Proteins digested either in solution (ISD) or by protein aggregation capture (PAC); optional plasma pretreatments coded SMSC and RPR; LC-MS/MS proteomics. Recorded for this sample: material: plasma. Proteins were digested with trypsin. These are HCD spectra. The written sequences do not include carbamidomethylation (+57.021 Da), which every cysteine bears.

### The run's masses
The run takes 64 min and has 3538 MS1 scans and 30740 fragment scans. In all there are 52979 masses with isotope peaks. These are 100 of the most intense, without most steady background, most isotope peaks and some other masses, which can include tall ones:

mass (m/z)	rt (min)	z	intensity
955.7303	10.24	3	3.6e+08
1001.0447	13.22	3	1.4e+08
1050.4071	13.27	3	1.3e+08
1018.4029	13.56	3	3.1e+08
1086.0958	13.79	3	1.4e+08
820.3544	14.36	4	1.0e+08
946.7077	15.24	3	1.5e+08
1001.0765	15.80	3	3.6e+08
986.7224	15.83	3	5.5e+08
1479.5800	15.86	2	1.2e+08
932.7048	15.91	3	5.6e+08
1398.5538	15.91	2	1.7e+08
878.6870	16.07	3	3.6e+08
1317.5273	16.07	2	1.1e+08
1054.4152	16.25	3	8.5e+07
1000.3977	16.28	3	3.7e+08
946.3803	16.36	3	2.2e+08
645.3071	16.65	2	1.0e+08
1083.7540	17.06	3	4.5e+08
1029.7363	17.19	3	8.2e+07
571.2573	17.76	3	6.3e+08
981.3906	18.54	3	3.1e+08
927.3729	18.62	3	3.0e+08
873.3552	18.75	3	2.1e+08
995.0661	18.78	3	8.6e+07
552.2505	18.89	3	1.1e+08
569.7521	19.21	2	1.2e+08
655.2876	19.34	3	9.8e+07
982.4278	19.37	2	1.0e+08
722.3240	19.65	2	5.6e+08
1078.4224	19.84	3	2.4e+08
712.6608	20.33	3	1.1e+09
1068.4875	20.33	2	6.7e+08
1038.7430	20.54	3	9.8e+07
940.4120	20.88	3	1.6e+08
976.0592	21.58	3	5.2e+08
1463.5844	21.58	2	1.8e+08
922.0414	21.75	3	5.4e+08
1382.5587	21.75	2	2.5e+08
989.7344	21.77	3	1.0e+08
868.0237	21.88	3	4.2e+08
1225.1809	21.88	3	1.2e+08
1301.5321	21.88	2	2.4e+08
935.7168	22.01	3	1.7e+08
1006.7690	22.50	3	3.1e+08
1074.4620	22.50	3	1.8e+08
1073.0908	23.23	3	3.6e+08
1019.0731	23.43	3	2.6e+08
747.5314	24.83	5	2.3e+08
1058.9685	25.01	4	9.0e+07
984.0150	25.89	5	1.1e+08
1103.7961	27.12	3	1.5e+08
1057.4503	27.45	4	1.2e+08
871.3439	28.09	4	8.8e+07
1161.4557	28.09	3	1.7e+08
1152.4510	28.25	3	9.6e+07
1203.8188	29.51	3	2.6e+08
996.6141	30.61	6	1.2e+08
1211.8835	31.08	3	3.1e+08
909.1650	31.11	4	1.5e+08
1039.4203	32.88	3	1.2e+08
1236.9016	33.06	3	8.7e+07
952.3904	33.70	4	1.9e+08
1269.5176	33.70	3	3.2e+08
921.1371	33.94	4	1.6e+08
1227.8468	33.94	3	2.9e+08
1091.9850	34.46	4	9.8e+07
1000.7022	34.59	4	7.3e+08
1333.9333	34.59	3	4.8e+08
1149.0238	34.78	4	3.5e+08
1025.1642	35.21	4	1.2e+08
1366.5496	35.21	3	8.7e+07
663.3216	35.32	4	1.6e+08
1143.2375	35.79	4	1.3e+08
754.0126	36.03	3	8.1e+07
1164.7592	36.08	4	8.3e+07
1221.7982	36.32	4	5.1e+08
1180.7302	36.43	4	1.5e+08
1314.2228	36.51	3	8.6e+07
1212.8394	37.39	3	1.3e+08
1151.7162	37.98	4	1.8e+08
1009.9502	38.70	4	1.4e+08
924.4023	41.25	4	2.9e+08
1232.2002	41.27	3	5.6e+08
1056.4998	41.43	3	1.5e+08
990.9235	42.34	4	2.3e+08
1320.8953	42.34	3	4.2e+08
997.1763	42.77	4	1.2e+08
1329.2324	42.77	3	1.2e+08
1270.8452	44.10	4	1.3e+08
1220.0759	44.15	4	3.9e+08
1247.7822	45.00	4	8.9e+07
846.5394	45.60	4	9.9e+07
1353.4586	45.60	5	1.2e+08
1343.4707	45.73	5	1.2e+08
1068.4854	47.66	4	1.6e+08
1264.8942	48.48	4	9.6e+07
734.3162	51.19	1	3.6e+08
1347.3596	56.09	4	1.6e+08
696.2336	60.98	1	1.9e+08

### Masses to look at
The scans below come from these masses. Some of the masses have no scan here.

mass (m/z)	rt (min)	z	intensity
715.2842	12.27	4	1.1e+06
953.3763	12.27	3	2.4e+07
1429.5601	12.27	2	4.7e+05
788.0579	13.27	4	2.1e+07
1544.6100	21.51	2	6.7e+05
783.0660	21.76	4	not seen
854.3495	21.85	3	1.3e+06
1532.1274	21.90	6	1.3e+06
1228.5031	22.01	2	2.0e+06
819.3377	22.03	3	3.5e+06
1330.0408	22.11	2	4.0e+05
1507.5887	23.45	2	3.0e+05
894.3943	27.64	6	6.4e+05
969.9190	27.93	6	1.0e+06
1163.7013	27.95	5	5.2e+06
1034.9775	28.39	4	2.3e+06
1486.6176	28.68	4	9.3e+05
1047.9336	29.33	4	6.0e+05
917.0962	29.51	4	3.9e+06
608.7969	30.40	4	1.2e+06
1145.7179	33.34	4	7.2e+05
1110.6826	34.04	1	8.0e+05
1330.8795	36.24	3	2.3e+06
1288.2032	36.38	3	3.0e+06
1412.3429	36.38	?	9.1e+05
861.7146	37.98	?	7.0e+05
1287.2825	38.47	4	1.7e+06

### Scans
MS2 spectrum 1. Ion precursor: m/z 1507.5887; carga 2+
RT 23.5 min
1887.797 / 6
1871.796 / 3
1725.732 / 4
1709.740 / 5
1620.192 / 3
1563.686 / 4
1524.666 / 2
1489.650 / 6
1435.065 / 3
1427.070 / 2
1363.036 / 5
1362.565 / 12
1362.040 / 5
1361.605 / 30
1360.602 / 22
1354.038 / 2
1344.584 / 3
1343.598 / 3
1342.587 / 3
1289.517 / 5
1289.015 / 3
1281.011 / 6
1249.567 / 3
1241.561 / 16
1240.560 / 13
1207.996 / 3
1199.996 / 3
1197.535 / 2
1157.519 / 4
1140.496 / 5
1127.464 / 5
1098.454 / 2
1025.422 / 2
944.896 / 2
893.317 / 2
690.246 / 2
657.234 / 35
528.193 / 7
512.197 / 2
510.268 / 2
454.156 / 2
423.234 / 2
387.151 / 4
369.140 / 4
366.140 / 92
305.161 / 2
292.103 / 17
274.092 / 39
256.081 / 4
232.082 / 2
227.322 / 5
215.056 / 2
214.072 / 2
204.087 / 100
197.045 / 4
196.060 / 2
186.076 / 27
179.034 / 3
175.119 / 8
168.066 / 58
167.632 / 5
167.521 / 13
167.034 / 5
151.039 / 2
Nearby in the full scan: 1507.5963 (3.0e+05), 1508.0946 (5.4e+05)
Ions assigned: 175.119 is y_1 +R, 423.234 is y_3 +TF, 510.268 is y_4 +S, 387.151 is b_3 +EEQ, 305.161 is y_2-17, 369.140 is b_3-18, 168.066 is oxonium HexNAc-2H2O, 186.076 is oxonium HexNAc-H2O, 204.087 is oxonium HexNAc, 274.092 is oxonium NeuAc-H2O, 292.103 is oxonium NeuAc, 366.140 is oxonium HexHexNAc, 512.197 is oxonium HexHexNAcFuc, 528.193 is oxonium Hex2HexNAc, 657.234 is oxonium HexHexNAcNeuAc, 1025.422 is Y5^2+, 1157.519 is Y0, 1360.602 is Y1, 1563.686 is Y2, 1709.740 is Y2+Fuc, 1725.732 is Y3, 1887.797 is Y4, 1361.605 is Y1 13C
Likeliest peptide: EEQFN(+1856.66)STFR
Chance of being right: 0.90

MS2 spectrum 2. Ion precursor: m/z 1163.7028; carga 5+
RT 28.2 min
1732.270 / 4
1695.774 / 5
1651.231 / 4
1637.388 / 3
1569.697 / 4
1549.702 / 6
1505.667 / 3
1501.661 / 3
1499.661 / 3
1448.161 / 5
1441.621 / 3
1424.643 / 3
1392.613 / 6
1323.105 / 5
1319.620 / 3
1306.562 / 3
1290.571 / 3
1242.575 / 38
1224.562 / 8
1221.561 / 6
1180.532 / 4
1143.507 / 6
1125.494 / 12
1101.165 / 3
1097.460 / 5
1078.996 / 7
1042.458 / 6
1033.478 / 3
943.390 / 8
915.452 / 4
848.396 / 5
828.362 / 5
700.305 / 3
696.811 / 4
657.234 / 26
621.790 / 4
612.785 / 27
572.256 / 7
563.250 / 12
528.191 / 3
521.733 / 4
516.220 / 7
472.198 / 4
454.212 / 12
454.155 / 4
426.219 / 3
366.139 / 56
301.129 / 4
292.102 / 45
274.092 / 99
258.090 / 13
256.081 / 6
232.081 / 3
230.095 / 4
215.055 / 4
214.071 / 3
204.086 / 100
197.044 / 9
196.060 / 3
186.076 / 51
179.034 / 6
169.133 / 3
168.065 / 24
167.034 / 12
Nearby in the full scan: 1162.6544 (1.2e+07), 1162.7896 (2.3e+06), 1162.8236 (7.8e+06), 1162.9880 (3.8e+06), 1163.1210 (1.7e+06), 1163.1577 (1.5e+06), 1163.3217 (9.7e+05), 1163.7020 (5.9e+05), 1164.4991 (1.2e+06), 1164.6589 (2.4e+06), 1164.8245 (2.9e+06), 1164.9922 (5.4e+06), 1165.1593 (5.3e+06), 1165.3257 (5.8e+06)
Ions assigned: none made
Likeliest peptide: no confident match

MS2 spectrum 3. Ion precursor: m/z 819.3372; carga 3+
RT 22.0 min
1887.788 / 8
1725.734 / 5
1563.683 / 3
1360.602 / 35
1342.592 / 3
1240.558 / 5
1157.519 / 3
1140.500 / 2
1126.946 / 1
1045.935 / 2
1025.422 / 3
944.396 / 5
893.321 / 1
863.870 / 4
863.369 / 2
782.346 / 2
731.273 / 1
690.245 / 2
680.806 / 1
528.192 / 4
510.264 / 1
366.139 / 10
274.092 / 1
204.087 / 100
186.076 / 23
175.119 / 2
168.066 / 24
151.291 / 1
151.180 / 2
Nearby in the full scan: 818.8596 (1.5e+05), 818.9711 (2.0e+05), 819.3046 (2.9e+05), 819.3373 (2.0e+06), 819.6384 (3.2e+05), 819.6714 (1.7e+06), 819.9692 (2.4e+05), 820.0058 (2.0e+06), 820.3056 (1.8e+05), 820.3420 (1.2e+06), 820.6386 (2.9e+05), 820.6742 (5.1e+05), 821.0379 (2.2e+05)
Ions assigned: 175.119 is y_1 +R, 510.264 is y_4 +STF, 168.066 is oxonium HexNAc-2H2O, 186.076 is oxonium HexNAc-H2O, 204.087 is oxonium HexNAc, 366.139 is oxonium HexHexNAc, 528.192 is oxonium Hex2HexNAc, 680.806 is Y1^2+, 782.346 is Y2^2+, 863.369 is Y3^2+, 944.396 is Y4^2+, 1025.422 is Y5^2+, 1157.519 is Y0, 1360.602 is Y1, 1563.683 is Y2, 1725.734 is Y3, 1887.788 is Y4, 863.870 is Y3^2+ 13C
Likeliest peptide: EEQFN(+1298.48)STFR
Chance of being right: 0.90

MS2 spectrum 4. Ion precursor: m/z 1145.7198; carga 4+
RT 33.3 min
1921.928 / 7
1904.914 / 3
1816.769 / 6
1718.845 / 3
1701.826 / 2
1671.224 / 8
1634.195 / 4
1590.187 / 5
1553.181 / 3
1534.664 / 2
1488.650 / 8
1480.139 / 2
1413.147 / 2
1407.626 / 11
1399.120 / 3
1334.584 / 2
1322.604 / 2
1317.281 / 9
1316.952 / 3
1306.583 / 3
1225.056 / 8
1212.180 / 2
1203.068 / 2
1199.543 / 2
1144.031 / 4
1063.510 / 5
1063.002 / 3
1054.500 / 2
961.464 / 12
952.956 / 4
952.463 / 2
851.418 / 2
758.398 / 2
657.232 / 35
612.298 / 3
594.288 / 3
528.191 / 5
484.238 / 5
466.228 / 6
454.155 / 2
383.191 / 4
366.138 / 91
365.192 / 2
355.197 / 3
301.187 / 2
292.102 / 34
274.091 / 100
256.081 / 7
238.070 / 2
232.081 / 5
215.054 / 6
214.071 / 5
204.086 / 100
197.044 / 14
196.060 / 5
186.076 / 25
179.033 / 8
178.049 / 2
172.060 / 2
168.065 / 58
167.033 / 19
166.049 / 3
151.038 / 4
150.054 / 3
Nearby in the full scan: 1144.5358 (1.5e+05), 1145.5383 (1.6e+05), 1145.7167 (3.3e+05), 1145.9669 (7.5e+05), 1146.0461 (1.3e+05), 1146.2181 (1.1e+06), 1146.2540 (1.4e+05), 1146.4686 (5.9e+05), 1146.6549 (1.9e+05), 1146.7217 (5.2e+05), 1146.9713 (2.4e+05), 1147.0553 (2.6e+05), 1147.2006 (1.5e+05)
Ions assigned: none made
Likeliest peptide: no reliable match

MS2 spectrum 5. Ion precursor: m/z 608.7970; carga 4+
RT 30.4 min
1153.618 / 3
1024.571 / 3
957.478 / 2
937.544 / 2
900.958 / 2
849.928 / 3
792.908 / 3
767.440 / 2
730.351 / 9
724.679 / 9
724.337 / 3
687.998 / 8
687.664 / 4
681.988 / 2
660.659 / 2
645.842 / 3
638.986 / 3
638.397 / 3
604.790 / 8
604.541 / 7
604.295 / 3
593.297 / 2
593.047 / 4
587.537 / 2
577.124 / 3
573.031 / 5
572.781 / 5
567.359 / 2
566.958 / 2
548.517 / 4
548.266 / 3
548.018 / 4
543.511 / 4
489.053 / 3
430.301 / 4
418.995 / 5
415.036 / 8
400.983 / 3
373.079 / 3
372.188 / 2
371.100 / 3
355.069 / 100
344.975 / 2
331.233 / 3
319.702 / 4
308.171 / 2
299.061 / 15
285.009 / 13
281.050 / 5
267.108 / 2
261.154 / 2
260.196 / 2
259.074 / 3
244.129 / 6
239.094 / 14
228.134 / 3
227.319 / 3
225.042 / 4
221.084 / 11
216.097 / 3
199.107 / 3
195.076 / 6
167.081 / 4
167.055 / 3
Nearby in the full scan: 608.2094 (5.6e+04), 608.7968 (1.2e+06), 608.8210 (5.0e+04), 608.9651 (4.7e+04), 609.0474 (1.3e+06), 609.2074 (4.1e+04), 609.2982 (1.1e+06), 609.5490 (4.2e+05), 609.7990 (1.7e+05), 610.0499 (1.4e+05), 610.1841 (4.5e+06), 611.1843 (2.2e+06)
Ions assigned: 260.196 is y_2 +LK, 331.233 is y_3 +A, 430.301 is y_4 +V, 567.359 is y_5 +H, 638.397 is y_6 +A, 319.702 is y_6^2+, 767.440 is y_7 +E, 937.544 is y_9 +GL, 1024.571 is y_10 +S, 1153.618 is y_11 +E, 645.842 is y_12^2+ +H, 792.908 is y_14^2+ +FF, 849.928 is y_15^2+ +N, 566.958 is y_15^3+, 957.478 is y_17^2+ +NT, 687.664 is y_18^3+ +M(+15.99), 730.351 is y_19^3+ +Q, 548.018 is y_19^4+, 572.781 is y_20^4+ +V, 244.129 is b_3 +SGV, 372.188 is b_4 +Q, 604.295 is precursor-18^4+, 604.541 is precursor-17^4+, 548.266 is y_19^4+ 13C, 548.517 is y_19^4+ 13C2, 573.031 is y_20^4+ 13C, 604.790 is precursor-17^4+ 13C, 687.998 is y_18^3+ 13C
Likeliest peptide: SGVQM(+15.99)NTNFFHESGLEAHVALK
Chance of being right: 0.99

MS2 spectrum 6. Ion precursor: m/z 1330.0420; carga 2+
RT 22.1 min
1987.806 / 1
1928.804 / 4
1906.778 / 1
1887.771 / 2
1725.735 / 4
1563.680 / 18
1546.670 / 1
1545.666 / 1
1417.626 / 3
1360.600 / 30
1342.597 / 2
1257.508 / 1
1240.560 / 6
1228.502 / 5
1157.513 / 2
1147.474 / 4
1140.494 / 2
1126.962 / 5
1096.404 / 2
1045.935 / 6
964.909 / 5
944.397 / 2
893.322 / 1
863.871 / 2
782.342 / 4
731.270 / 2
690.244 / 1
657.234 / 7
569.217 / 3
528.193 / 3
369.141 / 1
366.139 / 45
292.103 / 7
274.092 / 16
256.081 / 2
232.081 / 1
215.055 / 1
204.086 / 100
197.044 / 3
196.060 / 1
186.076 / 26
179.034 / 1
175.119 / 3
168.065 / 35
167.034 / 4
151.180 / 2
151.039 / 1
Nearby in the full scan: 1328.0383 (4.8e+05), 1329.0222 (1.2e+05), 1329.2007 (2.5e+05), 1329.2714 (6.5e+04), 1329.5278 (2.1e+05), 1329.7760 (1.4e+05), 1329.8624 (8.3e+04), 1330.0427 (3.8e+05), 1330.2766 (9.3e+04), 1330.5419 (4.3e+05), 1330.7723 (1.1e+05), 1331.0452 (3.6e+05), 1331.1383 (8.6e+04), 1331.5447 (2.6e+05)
Ions assigned: none made
Likeliest peptide: no reliable match

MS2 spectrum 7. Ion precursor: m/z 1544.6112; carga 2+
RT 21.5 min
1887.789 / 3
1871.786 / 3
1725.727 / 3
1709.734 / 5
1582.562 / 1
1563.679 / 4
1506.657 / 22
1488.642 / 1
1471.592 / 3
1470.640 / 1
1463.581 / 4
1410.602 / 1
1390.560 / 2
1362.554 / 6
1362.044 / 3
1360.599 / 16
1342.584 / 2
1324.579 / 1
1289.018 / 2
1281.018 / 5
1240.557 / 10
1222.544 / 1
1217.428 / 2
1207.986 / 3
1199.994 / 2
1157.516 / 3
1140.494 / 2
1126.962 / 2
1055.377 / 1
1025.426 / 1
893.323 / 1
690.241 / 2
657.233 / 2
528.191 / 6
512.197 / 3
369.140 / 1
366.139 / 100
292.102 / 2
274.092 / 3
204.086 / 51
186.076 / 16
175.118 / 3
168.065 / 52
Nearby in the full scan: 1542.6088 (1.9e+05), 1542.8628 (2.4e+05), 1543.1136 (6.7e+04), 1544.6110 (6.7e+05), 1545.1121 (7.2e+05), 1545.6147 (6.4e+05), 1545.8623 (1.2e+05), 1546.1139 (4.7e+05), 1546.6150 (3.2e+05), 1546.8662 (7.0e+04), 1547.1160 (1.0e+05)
Ions assigned: none made
Likeliest peptide: no reliable match

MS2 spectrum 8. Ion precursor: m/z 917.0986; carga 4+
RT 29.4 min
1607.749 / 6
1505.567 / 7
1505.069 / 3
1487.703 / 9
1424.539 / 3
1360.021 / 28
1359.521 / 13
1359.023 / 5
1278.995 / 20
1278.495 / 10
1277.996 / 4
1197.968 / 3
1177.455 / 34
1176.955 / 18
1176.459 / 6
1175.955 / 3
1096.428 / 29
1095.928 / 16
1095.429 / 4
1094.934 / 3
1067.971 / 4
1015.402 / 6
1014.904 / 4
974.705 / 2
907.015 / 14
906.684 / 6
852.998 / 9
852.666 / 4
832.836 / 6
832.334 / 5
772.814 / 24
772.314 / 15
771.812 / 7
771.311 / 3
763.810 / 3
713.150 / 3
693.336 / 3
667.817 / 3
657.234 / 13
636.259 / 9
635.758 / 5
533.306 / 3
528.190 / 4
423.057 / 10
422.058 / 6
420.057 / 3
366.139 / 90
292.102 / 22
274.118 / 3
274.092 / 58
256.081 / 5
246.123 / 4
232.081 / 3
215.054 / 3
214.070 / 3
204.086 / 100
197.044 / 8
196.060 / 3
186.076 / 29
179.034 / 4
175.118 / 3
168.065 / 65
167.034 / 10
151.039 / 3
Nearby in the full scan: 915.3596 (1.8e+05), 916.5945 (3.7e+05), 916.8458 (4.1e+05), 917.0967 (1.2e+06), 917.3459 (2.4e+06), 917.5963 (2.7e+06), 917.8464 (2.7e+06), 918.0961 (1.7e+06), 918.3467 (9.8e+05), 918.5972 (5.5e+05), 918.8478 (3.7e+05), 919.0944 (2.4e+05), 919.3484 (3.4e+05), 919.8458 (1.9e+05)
Ions assigned: none made
Likeliest peptide: no confident match

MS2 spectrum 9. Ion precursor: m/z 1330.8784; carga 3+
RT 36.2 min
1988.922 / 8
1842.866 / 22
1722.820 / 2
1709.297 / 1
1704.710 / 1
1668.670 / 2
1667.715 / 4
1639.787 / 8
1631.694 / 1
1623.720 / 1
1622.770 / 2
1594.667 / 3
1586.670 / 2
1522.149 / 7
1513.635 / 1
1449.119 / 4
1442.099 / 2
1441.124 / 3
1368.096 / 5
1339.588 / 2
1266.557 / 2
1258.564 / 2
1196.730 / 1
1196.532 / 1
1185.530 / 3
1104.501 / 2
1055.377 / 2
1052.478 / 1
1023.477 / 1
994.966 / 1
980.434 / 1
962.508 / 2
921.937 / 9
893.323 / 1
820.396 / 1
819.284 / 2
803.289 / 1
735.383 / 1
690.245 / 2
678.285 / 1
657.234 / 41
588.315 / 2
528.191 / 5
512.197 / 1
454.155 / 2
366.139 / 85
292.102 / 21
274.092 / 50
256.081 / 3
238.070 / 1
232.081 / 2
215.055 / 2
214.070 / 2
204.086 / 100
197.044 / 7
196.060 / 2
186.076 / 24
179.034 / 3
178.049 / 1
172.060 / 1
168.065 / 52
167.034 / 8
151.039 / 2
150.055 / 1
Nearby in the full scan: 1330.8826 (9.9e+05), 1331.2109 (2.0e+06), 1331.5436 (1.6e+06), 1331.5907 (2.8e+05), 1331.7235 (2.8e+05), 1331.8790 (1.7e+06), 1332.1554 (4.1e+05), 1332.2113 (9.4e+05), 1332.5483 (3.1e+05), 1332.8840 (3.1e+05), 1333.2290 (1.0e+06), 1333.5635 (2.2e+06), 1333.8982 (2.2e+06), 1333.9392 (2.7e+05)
Ions assigned: 678.285 is y_5, 1052.478 is y_8 +FQV, 588.315 is b_6, 735.383 is b_7 +F, 962.508 is b_9 +QV, 168.065 is oxonium HexNAc-2H2O, 186.076 is oxonium HexNAc-H2O, 204.086 is oxonium HexNAc, 274.092 is oxonium NeuAc-H2O, 292.102 is oxonium NeuAc, 366.139 is oxonium HexHexNAc, 512.197 is oxonium HexHexNAcFuc, 528.191 is oxonium Hex2HexNAc, 657.234 is oxonium HexHexNAcNeuAc, 820.396 is Y0^2+, 921.937 is Y1^2+, 994.966 is Y1+Fuc^2+, 1023.477 is Y2^2+, 1104.501 is Y3^2+, 1185.530 is Y4^2+, 1266.557 is Y5^2+, 1639.787 is Y0, 1842.866 is Y1, 1988.922 is Y1+Fuc
Likeliest peptide: AGLQAFFQVQECN(+2350.83)K
Chance of being right: 0.90

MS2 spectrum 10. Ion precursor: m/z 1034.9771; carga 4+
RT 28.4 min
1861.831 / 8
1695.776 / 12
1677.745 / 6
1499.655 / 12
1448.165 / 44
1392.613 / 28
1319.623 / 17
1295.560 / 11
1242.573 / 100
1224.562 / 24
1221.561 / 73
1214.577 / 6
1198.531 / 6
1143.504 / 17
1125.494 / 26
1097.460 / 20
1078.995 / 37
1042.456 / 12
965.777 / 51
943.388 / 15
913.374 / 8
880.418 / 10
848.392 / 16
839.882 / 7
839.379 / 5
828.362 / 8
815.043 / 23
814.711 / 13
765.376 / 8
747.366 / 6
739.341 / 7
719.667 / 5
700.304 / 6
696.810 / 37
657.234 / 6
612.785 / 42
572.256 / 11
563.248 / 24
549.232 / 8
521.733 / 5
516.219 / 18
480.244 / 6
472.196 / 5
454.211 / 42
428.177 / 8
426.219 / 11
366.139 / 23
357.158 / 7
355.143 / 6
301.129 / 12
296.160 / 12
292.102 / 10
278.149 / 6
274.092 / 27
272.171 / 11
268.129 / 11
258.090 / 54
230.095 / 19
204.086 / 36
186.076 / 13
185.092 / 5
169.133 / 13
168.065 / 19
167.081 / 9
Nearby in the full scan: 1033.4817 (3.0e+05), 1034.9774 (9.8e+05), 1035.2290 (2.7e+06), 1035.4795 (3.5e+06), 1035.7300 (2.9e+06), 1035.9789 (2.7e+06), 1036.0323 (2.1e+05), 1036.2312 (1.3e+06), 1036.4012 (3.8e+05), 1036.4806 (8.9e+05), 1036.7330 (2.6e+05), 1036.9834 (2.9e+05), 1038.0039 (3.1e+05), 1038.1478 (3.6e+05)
Ions assigned: 272.171 is y_2 +PR, 913.374 is y_7, 1097.460 is y_9 +PS, 549.232 is y_9^2+, 1295.560 is y_11 +PT, 1392.613 is y_12 +P, 696.810 is y_12^2+, 1677.745 is y_15 +PST, 839.379 is y_15^2+, 1861.831 is y_17 +PS, 1078.995 is y_20^2+ +PPT, 719.667 is y_20^3+, 1221.561 is y_23^2+ +PST, 814.711 is y_23^3+, 1319.623 is y_25^2+ +PV, 1448.165 is y_27^2+ +PC, 965.777 is y_27^3+, 301.129 is b_2 +HY, 516.219 is b_4 +TN, 700.304 is b_6 +PS, 828.362 is b_7 +Q, 943.388 is b_8 +D, 472.196 is b_8^2+, 1042.456 is b_9 +V, 521.733 is b_9^2+, 1143.504 is b_10 +T, 572.256 is b_10^2+, 1242.573 is b_11 +V, 1499.655 is b_13 +PC, 1695.776 is b_15 +PV, 848.392 is b_15^2+, 1125.494 is b_10-18, 563.248 is b_10-18^2+, 1224.562 is b_11-18, 612.785 is b_11-18^2+, 839.882 is b_15-17^2+, 1214.577 is a_11, 167.081 is internal PS-18, 185.092 is internal PS, 230.095 is internal PC-28, 258.090 is internal PC, 278.149 is internal TPP-18, 296.160 is internal TPP, 355.143 is internal PCP, 357.158 is internal VPC, 428.177 is internal PSQD, 454.211 is internal VPCP, 480.244 is internal PSTPP, 815.043 is y_23^3+ 13C
Likeliest peptide: HYTNPSQDVTVPCPVPSTPPTPSPSTPPTPSPSCCHPR
Chance of being right: 0.99

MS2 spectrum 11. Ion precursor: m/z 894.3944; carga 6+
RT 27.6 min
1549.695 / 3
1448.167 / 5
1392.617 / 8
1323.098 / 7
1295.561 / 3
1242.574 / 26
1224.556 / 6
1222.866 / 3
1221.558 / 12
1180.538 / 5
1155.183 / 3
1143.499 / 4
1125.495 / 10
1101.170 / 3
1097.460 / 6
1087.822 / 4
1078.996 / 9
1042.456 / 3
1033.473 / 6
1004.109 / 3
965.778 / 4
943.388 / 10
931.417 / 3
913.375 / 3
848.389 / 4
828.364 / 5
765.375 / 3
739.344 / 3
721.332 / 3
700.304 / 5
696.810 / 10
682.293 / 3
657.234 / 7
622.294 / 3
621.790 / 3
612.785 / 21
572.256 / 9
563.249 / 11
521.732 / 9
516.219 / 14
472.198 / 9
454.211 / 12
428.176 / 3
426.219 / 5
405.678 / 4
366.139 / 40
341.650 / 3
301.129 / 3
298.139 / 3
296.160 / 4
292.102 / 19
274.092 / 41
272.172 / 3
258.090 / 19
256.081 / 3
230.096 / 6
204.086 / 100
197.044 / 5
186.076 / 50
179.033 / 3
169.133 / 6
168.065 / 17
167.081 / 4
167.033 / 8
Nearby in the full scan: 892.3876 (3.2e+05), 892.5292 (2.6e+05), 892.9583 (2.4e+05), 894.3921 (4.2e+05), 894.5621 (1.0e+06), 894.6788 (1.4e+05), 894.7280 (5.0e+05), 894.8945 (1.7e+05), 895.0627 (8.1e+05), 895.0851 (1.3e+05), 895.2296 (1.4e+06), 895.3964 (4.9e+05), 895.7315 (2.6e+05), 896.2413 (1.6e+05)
Ions assigned: none made
Likeliest peptide: no confident match

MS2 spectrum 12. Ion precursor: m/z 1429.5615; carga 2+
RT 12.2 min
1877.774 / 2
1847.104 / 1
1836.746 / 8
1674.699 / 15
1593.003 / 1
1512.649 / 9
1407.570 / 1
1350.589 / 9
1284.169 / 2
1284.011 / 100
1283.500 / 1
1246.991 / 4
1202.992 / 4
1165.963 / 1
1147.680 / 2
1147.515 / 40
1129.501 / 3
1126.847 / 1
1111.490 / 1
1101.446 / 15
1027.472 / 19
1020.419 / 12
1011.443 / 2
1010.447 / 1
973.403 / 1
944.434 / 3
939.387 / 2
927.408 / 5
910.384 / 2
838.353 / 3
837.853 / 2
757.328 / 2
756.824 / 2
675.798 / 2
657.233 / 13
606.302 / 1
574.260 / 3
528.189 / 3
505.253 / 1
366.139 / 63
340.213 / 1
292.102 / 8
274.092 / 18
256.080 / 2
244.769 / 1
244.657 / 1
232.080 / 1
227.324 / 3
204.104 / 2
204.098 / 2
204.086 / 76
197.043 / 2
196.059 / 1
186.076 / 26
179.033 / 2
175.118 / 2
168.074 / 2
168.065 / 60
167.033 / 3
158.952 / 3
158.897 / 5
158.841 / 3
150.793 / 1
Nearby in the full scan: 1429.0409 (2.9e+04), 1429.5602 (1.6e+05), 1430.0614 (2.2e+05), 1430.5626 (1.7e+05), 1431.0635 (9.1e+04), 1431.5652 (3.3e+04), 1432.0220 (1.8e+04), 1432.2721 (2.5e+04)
Ions assigned: 175.118 is y_1 +R, 505.253 is y_4 +GCL, 606.302 is y_5 +T, 168.065 is oxonium HexNAc-2H2O, 186.076 is oxonium HexNAc-H2O, 204.086 is oxonium HexNAc, 274.092 is oxonium NeuAc-H2O, 292.102 is oxonium NeuAc, 366.139 is oxonium HexHexNAc, 528.189 is oxonium Hex2HexNAc, 574.260 is Y1^2+, 657.233 is oxonium HexHexNAcNeuAc, 675.798 is Y2^2+, 756.824 is Y3^2+, 837.853 is Y4^2+, 944.434 is Y0, 1147.515 is Y1, 1350.589 is Y2, 1512.649 is Y3, 1674.699 is Y4, 1836.746 is Y5, 757.328 is Y3^2+ 13C, 838.353 is Y4^2+ 13C
Likeliest peptide: HN(+1913.68)STGCLR
Chance of being right: 0.90

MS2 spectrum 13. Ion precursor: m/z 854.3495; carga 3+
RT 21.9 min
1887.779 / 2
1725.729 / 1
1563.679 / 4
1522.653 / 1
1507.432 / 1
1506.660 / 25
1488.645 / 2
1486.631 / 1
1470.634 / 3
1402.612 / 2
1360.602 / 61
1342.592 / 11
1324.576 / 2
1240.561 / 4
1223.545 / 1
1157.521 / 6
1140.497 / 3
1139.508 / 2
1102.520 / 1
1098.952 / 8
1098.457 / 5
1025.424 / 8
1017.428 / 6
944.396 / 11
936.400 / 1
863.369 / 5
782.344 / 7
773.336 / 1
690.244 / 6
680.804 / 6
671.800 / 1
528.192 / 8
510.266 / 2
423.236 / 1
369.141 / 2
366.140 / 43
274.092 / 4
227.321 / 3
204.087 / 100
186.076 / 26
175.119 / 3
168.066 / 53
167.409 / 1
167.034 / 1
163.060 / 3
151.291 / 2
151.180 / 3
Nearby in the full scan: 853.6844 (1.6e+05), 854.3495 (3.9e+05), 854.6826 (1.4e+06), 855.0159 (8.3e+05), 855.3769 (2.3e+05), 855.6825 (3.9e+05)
Ions assigned: 175.119 is y_1 +R, 423.236 is y_3 +TF, 510.266 is y_4 +S, 369.141 is b_3-18, 168.066 is oxonium HexNAc-2H2O, 186.076 is oxonium HexNAc-H2O, 204.087 is oxonium HexNAc, 366.140 is oxonium HexHexNAc, 528.192 is oxonium Hex2HexNAc, 680.804 is Y1^2+, 782.344 is Y2^2+, 863.369 is Y3^2+, 944.396 is Y4^2+, 1025.424 is Y5^2+, 1157.521 is Y0, 1360.602 is Y1, 1506.660 is Y1+Fuc, 1563.679 is Y2, 1725.729 is Y3, 1887.779 is Y4
Likeliest peptide: EEQFN(+1403.51)STFR
Chance of being right: 0.90

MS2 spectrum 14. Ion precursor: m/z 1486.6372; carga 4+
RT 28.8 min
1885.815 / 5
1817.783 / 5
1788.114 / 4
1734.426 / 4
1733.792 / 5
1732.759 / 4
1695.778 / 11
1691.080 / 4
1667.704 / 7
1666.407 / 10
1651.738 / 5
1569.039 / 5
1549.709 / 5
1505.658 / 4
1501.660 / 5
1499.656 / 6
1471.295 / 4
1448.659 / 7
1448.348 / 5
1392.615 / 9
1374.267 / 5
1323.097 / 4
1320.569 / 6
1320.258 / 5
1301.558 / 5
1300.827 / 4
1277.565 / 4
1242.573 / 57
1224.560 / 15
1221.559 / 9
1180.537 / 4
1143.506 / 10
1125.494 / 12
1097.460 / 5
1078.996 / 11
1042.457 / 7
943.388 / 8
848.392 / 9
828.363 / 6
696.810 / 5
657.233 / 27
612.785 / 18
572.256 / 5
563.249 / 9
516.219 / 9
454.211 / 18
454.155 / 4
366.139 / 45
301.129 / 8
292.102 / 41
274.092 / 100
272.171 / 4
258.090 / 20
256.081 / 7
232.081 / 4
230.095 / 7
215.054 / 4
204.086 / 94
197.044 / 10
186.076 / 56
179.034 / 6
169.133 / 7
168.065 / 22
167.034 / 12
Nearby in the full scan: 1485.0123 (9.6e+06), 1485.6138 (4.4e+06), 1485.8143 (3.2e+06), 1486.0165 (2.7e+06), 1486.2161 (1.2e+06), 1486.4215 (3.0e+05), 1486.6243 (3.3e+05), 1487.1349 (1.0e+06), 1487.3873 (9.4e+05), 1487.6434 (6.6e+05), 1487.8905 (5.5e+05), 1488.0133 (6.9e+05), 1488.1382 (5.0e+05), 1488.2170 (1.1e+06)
Ions assigned: none made
Likeliest peptide: unassigned

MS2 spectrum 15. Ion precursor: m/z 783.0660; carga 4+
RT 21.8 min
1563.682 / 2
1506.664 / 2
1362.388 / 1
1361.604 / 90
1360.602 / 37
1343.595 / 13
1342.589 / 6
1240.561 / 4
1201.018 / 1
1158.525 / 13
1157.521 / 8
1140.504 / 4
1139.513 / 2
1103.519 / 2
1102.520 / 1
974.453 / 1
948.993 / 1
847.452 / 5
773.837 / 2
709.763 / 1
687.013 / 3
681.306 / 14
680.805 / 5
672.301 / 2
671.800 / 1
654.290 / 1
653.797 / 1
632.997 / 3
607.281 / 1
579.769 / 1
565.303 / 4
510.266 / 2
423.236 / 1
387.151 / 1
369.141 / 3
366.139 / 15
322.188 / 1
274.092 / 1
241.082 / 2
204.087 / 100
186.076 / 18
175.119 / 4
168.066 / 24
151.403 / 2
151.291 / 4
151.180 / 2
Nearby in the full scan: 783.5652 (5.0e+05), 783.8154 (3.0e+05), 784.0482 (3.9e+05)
Ions assigned: 175.119 is y_1 +R, 322.188 is y_2 +F, 423.236 is y_3 +T, 510.266 is y_4 +S, 387.151 is b_3 +EEQ, 607.281 is y_5-17, 241.082 is b_2-18, 369.141 is b_3-18, 168.066 is oxonium HexNAc-2H2O, 186.076 is oxonium HexNAc-H2O, 204.087 is oxonium HexNAc, 366.139 is oxonium HexHexNAc, 680.805 is Y1^2+, 1157.521 is Y0, 1360.602 is Y1, 1506.664 is Y1+Fuc, 1563.682 is Y2
Likeliest peptide: EEQFN(+1971.72)STFR
Chance of being right: 0.90

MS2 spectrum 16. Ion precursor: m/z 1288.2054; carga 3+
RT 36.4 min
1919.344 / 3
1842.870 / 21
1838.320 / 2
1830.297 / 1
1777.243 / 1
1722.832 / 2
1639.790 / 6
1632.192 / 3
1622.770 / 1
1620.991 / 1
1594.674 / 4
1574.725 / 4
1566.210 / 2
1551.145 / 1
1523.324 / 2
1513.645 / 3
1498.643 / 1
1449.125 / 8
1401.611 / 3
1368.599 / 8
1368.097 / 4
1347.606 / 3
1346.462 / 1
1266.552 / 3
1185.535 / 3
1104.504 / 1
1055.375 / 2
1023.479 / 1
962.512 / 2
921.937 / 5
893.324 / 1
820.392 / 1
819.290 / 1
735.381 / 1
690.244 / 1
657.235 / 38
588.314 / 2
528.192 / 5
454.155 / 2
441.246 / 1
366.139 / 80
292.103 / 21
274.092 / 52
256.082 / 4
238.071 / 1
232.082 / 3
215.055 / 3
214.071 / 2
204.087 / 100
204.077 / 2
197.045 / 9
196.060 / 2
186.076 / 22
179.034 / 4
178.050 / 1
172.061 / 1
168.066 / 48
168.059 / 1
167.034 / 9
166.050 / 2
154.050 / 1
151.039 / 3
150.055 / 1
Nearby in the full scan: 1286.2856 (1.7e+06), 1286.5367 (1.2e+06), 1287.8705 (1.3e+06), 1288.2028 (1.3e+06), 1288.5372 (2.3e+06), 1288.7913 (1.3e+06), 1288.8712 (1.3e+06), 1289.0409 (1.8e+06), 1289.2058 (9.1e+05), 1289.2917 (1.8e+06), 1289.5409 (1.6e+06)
Ions assigned: 441.246 is b_5, 588.314 is b_6 +F, 735.381 is b_7 +F, 962.512 is b_9 +QV, 168.066 is oxonium HexNAc-2H2O, 186.076 is oxonium HexNAc-H2O, 204.087 is oxonium HexNAc, 366.139 is oxonium HexHexNAc, 528.192 is oxonium Hex2HexNAc, 820.392 is Y0^2+, 921.937 is Y1^2+, 1023.479 is Y2^2+, 1104.504 is Y3^2+, 1185.535 is Y4^2+, 1266.552 is Y5^2+, 1639.790 is Y0, 1842.870 is Y1
Likeliest peptide: AGLQAFFQVQECNK plus an N-glycan near 2223 Da; its composition is open
Chance of being right: 0.90

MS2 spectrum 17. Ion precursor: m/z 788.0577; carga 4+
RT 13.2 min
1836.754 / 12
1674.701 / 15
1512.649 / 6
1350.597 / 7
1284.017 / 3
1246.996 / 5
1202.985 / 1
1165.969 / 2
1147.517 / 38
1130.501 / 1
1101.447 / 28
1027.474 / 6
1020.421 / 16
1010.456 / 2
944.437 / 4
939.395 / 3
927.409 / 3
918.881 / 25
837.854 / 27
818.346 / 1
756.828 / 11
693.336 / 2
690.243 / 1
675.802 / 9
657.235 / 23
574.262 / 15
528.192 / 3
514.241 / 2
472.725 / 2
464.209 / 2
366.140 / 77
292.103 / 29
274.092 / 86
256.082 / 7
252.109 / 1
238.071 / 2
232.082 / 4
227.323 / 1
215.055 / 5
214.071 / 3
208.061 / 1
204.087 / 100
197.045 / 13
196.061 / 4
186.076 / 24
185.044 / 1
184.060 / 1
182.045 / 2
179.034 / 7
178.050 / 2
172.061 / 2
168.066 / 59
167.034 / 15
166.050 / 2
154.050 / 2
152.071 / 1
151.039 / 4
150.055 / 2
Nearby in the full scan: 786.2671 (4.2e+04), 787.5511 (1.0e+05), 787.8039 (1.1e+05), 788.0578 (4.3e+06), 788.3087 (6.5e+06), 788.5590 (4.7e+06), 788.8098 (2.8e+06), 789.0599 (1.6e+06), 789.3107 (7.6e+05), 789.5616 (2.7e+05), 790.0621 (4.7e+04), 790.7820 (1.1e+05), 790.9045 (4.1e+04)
Ions assigned: none made
Likeliest peptide: no peptide assigned

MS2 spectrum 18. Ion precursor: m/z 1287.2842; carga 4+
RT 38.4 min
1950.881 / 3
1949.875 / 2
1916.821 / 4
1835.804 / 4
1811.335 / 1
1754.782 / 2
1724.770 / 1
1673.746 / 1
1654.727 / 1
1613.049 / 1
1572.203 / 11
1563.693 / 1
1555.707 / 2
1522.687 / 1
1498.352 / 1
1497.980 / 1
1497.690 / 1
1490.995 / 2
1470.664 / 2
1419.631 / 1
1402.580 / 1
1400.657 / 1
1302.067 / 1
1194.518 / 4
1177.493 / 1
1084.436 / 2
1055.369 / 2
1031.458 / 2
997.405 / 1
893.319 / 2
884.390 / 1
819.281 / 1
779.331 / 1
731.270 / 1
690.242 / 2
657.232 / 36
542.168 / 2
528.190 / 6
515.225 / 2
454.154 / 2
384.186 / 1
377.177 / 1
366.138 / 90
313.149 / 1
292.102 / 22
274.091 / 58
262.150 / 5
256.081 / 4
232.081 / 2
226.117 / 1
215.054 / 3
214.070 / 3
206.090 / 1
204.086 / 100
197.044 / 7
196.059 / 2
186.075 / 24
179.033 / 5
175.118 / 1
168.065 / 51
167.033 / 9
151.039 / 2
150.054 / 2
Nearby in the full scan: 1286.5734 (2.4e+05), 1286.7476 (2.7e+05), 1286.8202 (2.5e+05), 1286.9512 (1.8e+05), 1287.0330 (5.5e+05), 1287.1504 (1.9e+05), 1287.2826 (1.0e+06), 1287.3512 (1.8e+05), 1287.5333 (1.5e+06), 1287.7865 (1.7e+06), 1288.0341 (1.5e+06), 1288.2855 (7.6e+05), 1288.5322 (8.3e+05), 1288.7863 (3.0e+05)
Ions assigned: 175.118 is y_1 +R, 262.150 is y_2 +S, 377.177 is y_3 +D, 779.331 is y_6 +CLE, 997.405 is y_8 +SM, 1084.436 is y_9 +S, 515.225 is b_5, 884.390 is b_9, 1031.458 is b_10 +F, 1194.518 is b_11 +Y, 1419.631 is b_13 +PQ, 1177.493 is b_11-17, 168.065 is oxonium HexNAc-2H2O, 186.075 is oxonium HexNAc-H2O, 204.086 is oxonium HexNAc, 274.091 is oxonium NeuAc-H2O, 292.102 is oxonium NeuAc, 366.138 is oxonium HexHexNAc, 528.190 is oxonium Hex2HexNAc, 657.232 is oxonium HexHexNAcNeuAc, 1470.664 is Y0^2+, 1572.203 is Y1^2+, 1673.746 is Y2^2+, 1754.782 is Y3^2+, 1835.804 is Y4^2+, 1916.821 is Y5^2+, 226.117 is internal PQ, 313.149 is internal PSQ, 384.186 is internal PSQA
Likeliest peptide: MPSQAPTGNFYPQPLLN(+2204.77)SSMCLEDSR with an M+1 precursor
Chance of being right: 0.90

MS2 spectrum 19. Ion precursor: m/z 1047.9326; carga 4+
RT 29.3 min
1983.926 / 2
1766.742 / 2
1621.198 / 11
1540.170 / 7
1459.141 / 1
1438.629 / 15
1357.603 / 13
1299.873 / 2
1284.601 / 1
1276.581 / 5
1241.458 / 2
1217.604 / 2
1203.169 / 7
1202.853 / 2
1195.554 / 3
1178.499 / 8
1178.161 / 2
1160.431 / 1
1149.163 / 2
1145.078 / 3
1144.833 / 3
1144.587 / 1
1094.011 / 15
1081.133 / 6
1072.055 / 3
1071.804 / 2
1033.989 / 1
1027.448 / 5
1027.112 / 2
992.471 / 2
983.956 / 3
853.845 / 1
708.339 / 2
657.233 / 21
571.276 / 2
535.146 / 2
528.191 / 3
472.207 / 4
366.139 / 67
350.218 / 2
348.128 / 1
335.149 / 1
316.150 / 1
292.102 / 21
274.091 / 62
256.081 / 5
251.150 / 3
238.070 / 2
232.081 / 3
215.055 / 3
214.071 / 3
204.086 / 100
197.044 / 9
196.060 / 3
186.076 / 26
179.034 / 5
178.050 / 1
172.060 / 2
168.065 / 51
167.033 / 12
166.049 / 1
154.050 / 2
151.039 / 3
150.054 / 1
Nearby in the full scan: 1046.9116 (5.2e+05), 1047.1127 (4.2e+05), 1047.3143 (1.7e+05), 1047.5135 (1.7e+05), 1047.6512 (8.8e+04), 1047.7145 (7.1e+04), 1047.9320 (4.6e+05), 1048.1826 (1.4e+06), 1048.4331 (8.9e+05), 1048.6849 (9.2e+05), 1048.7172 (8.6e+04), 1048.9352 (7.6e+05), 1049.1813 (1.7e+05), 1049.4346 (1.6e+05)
Ions assigned: none made
Likeliest peptide: unassigned

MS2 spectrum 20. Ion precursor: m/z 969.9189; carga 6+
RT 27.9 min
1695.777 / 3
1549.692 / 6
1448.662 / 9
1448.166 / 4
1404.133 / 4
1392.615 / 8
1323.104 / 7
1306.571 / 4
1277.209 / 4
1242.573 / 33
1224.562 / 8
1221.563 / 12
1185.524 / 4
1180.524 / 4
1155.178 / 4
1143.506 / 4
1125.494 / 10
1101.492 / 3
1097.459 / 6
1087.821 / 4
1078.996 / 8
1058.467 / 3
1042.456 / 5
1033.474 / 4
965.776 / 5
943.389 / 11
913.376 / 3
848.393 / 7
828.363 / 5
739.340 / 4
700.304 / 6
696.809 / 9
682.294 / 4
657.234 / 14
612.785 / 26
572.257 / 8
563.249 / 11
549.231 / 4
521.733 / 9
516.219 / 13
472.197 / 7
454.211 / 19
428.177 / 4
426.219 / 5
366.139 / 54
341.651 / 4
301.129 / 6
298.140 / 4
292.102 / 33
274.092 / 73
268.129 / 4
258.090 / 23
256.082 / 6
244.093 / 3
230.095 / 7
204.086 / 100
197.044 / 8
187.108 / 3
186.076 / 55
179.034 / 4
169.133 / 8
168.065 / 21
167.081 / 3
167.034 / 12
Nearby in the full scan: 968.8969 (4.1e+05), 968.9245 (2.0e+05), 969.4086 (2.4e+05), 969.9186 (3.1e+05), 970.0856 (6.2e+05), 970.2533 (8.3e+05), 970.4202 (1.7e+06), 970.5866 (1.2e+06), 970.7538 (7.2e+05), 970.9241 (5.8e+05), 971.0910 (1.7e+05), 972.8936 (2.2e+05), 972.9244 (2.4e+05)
Ions assigned: none made
Likeliest peptide: unknown

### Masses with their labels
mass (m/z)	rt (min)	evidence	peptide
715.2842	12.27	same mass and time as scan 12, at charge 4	HN(+1913.68)STGCLR
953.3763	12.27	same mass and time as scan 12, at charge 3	HN(+1913.68)STGCLR
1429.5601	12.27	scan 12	HN(+1913.68)STGCLR
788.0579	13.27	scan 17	no label
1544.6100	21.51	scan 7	no label
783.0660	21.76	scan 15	EEQFN(+1971.72)STFR
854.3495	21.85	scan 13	EEQFN(+1403.51)STFR
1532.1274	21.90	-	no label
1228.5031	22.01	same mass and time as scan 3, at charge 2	EEQFN(+1298.48)STFR
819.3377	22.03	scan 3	EEQFN(+1298.48)STFR
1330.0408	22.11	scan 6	no label
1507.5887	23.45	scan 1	EEQFN(+1856.66)STFR
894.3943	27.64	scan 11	no label
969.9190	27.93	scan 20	no label
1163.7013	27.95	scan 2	no label
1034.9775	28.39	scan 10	HYTNPSQDVTVPCPVPSTPPTPSPSTPPTPSPSCCHPR
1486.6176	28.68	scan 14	no label
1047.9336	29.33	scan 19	no label
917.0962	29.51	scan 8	no label
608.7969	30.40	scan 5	SGVQM(+15.99)NTNFFHESGLEAHVALK
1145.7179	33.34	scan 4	no label
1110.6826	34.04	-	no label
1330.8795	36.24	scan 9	AGLQAFFQVQECN(+2350.83)K
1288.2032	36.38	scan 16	AGLQAFFQVQECNK carrying about 2223 Da of N-glycan of unsettled composition
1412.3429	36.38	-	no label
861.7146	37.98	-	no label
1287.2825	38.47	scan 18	MPSQAPTGNFYPQPLLN(+2204.77)SSMCLEDSR with an M+1 precursor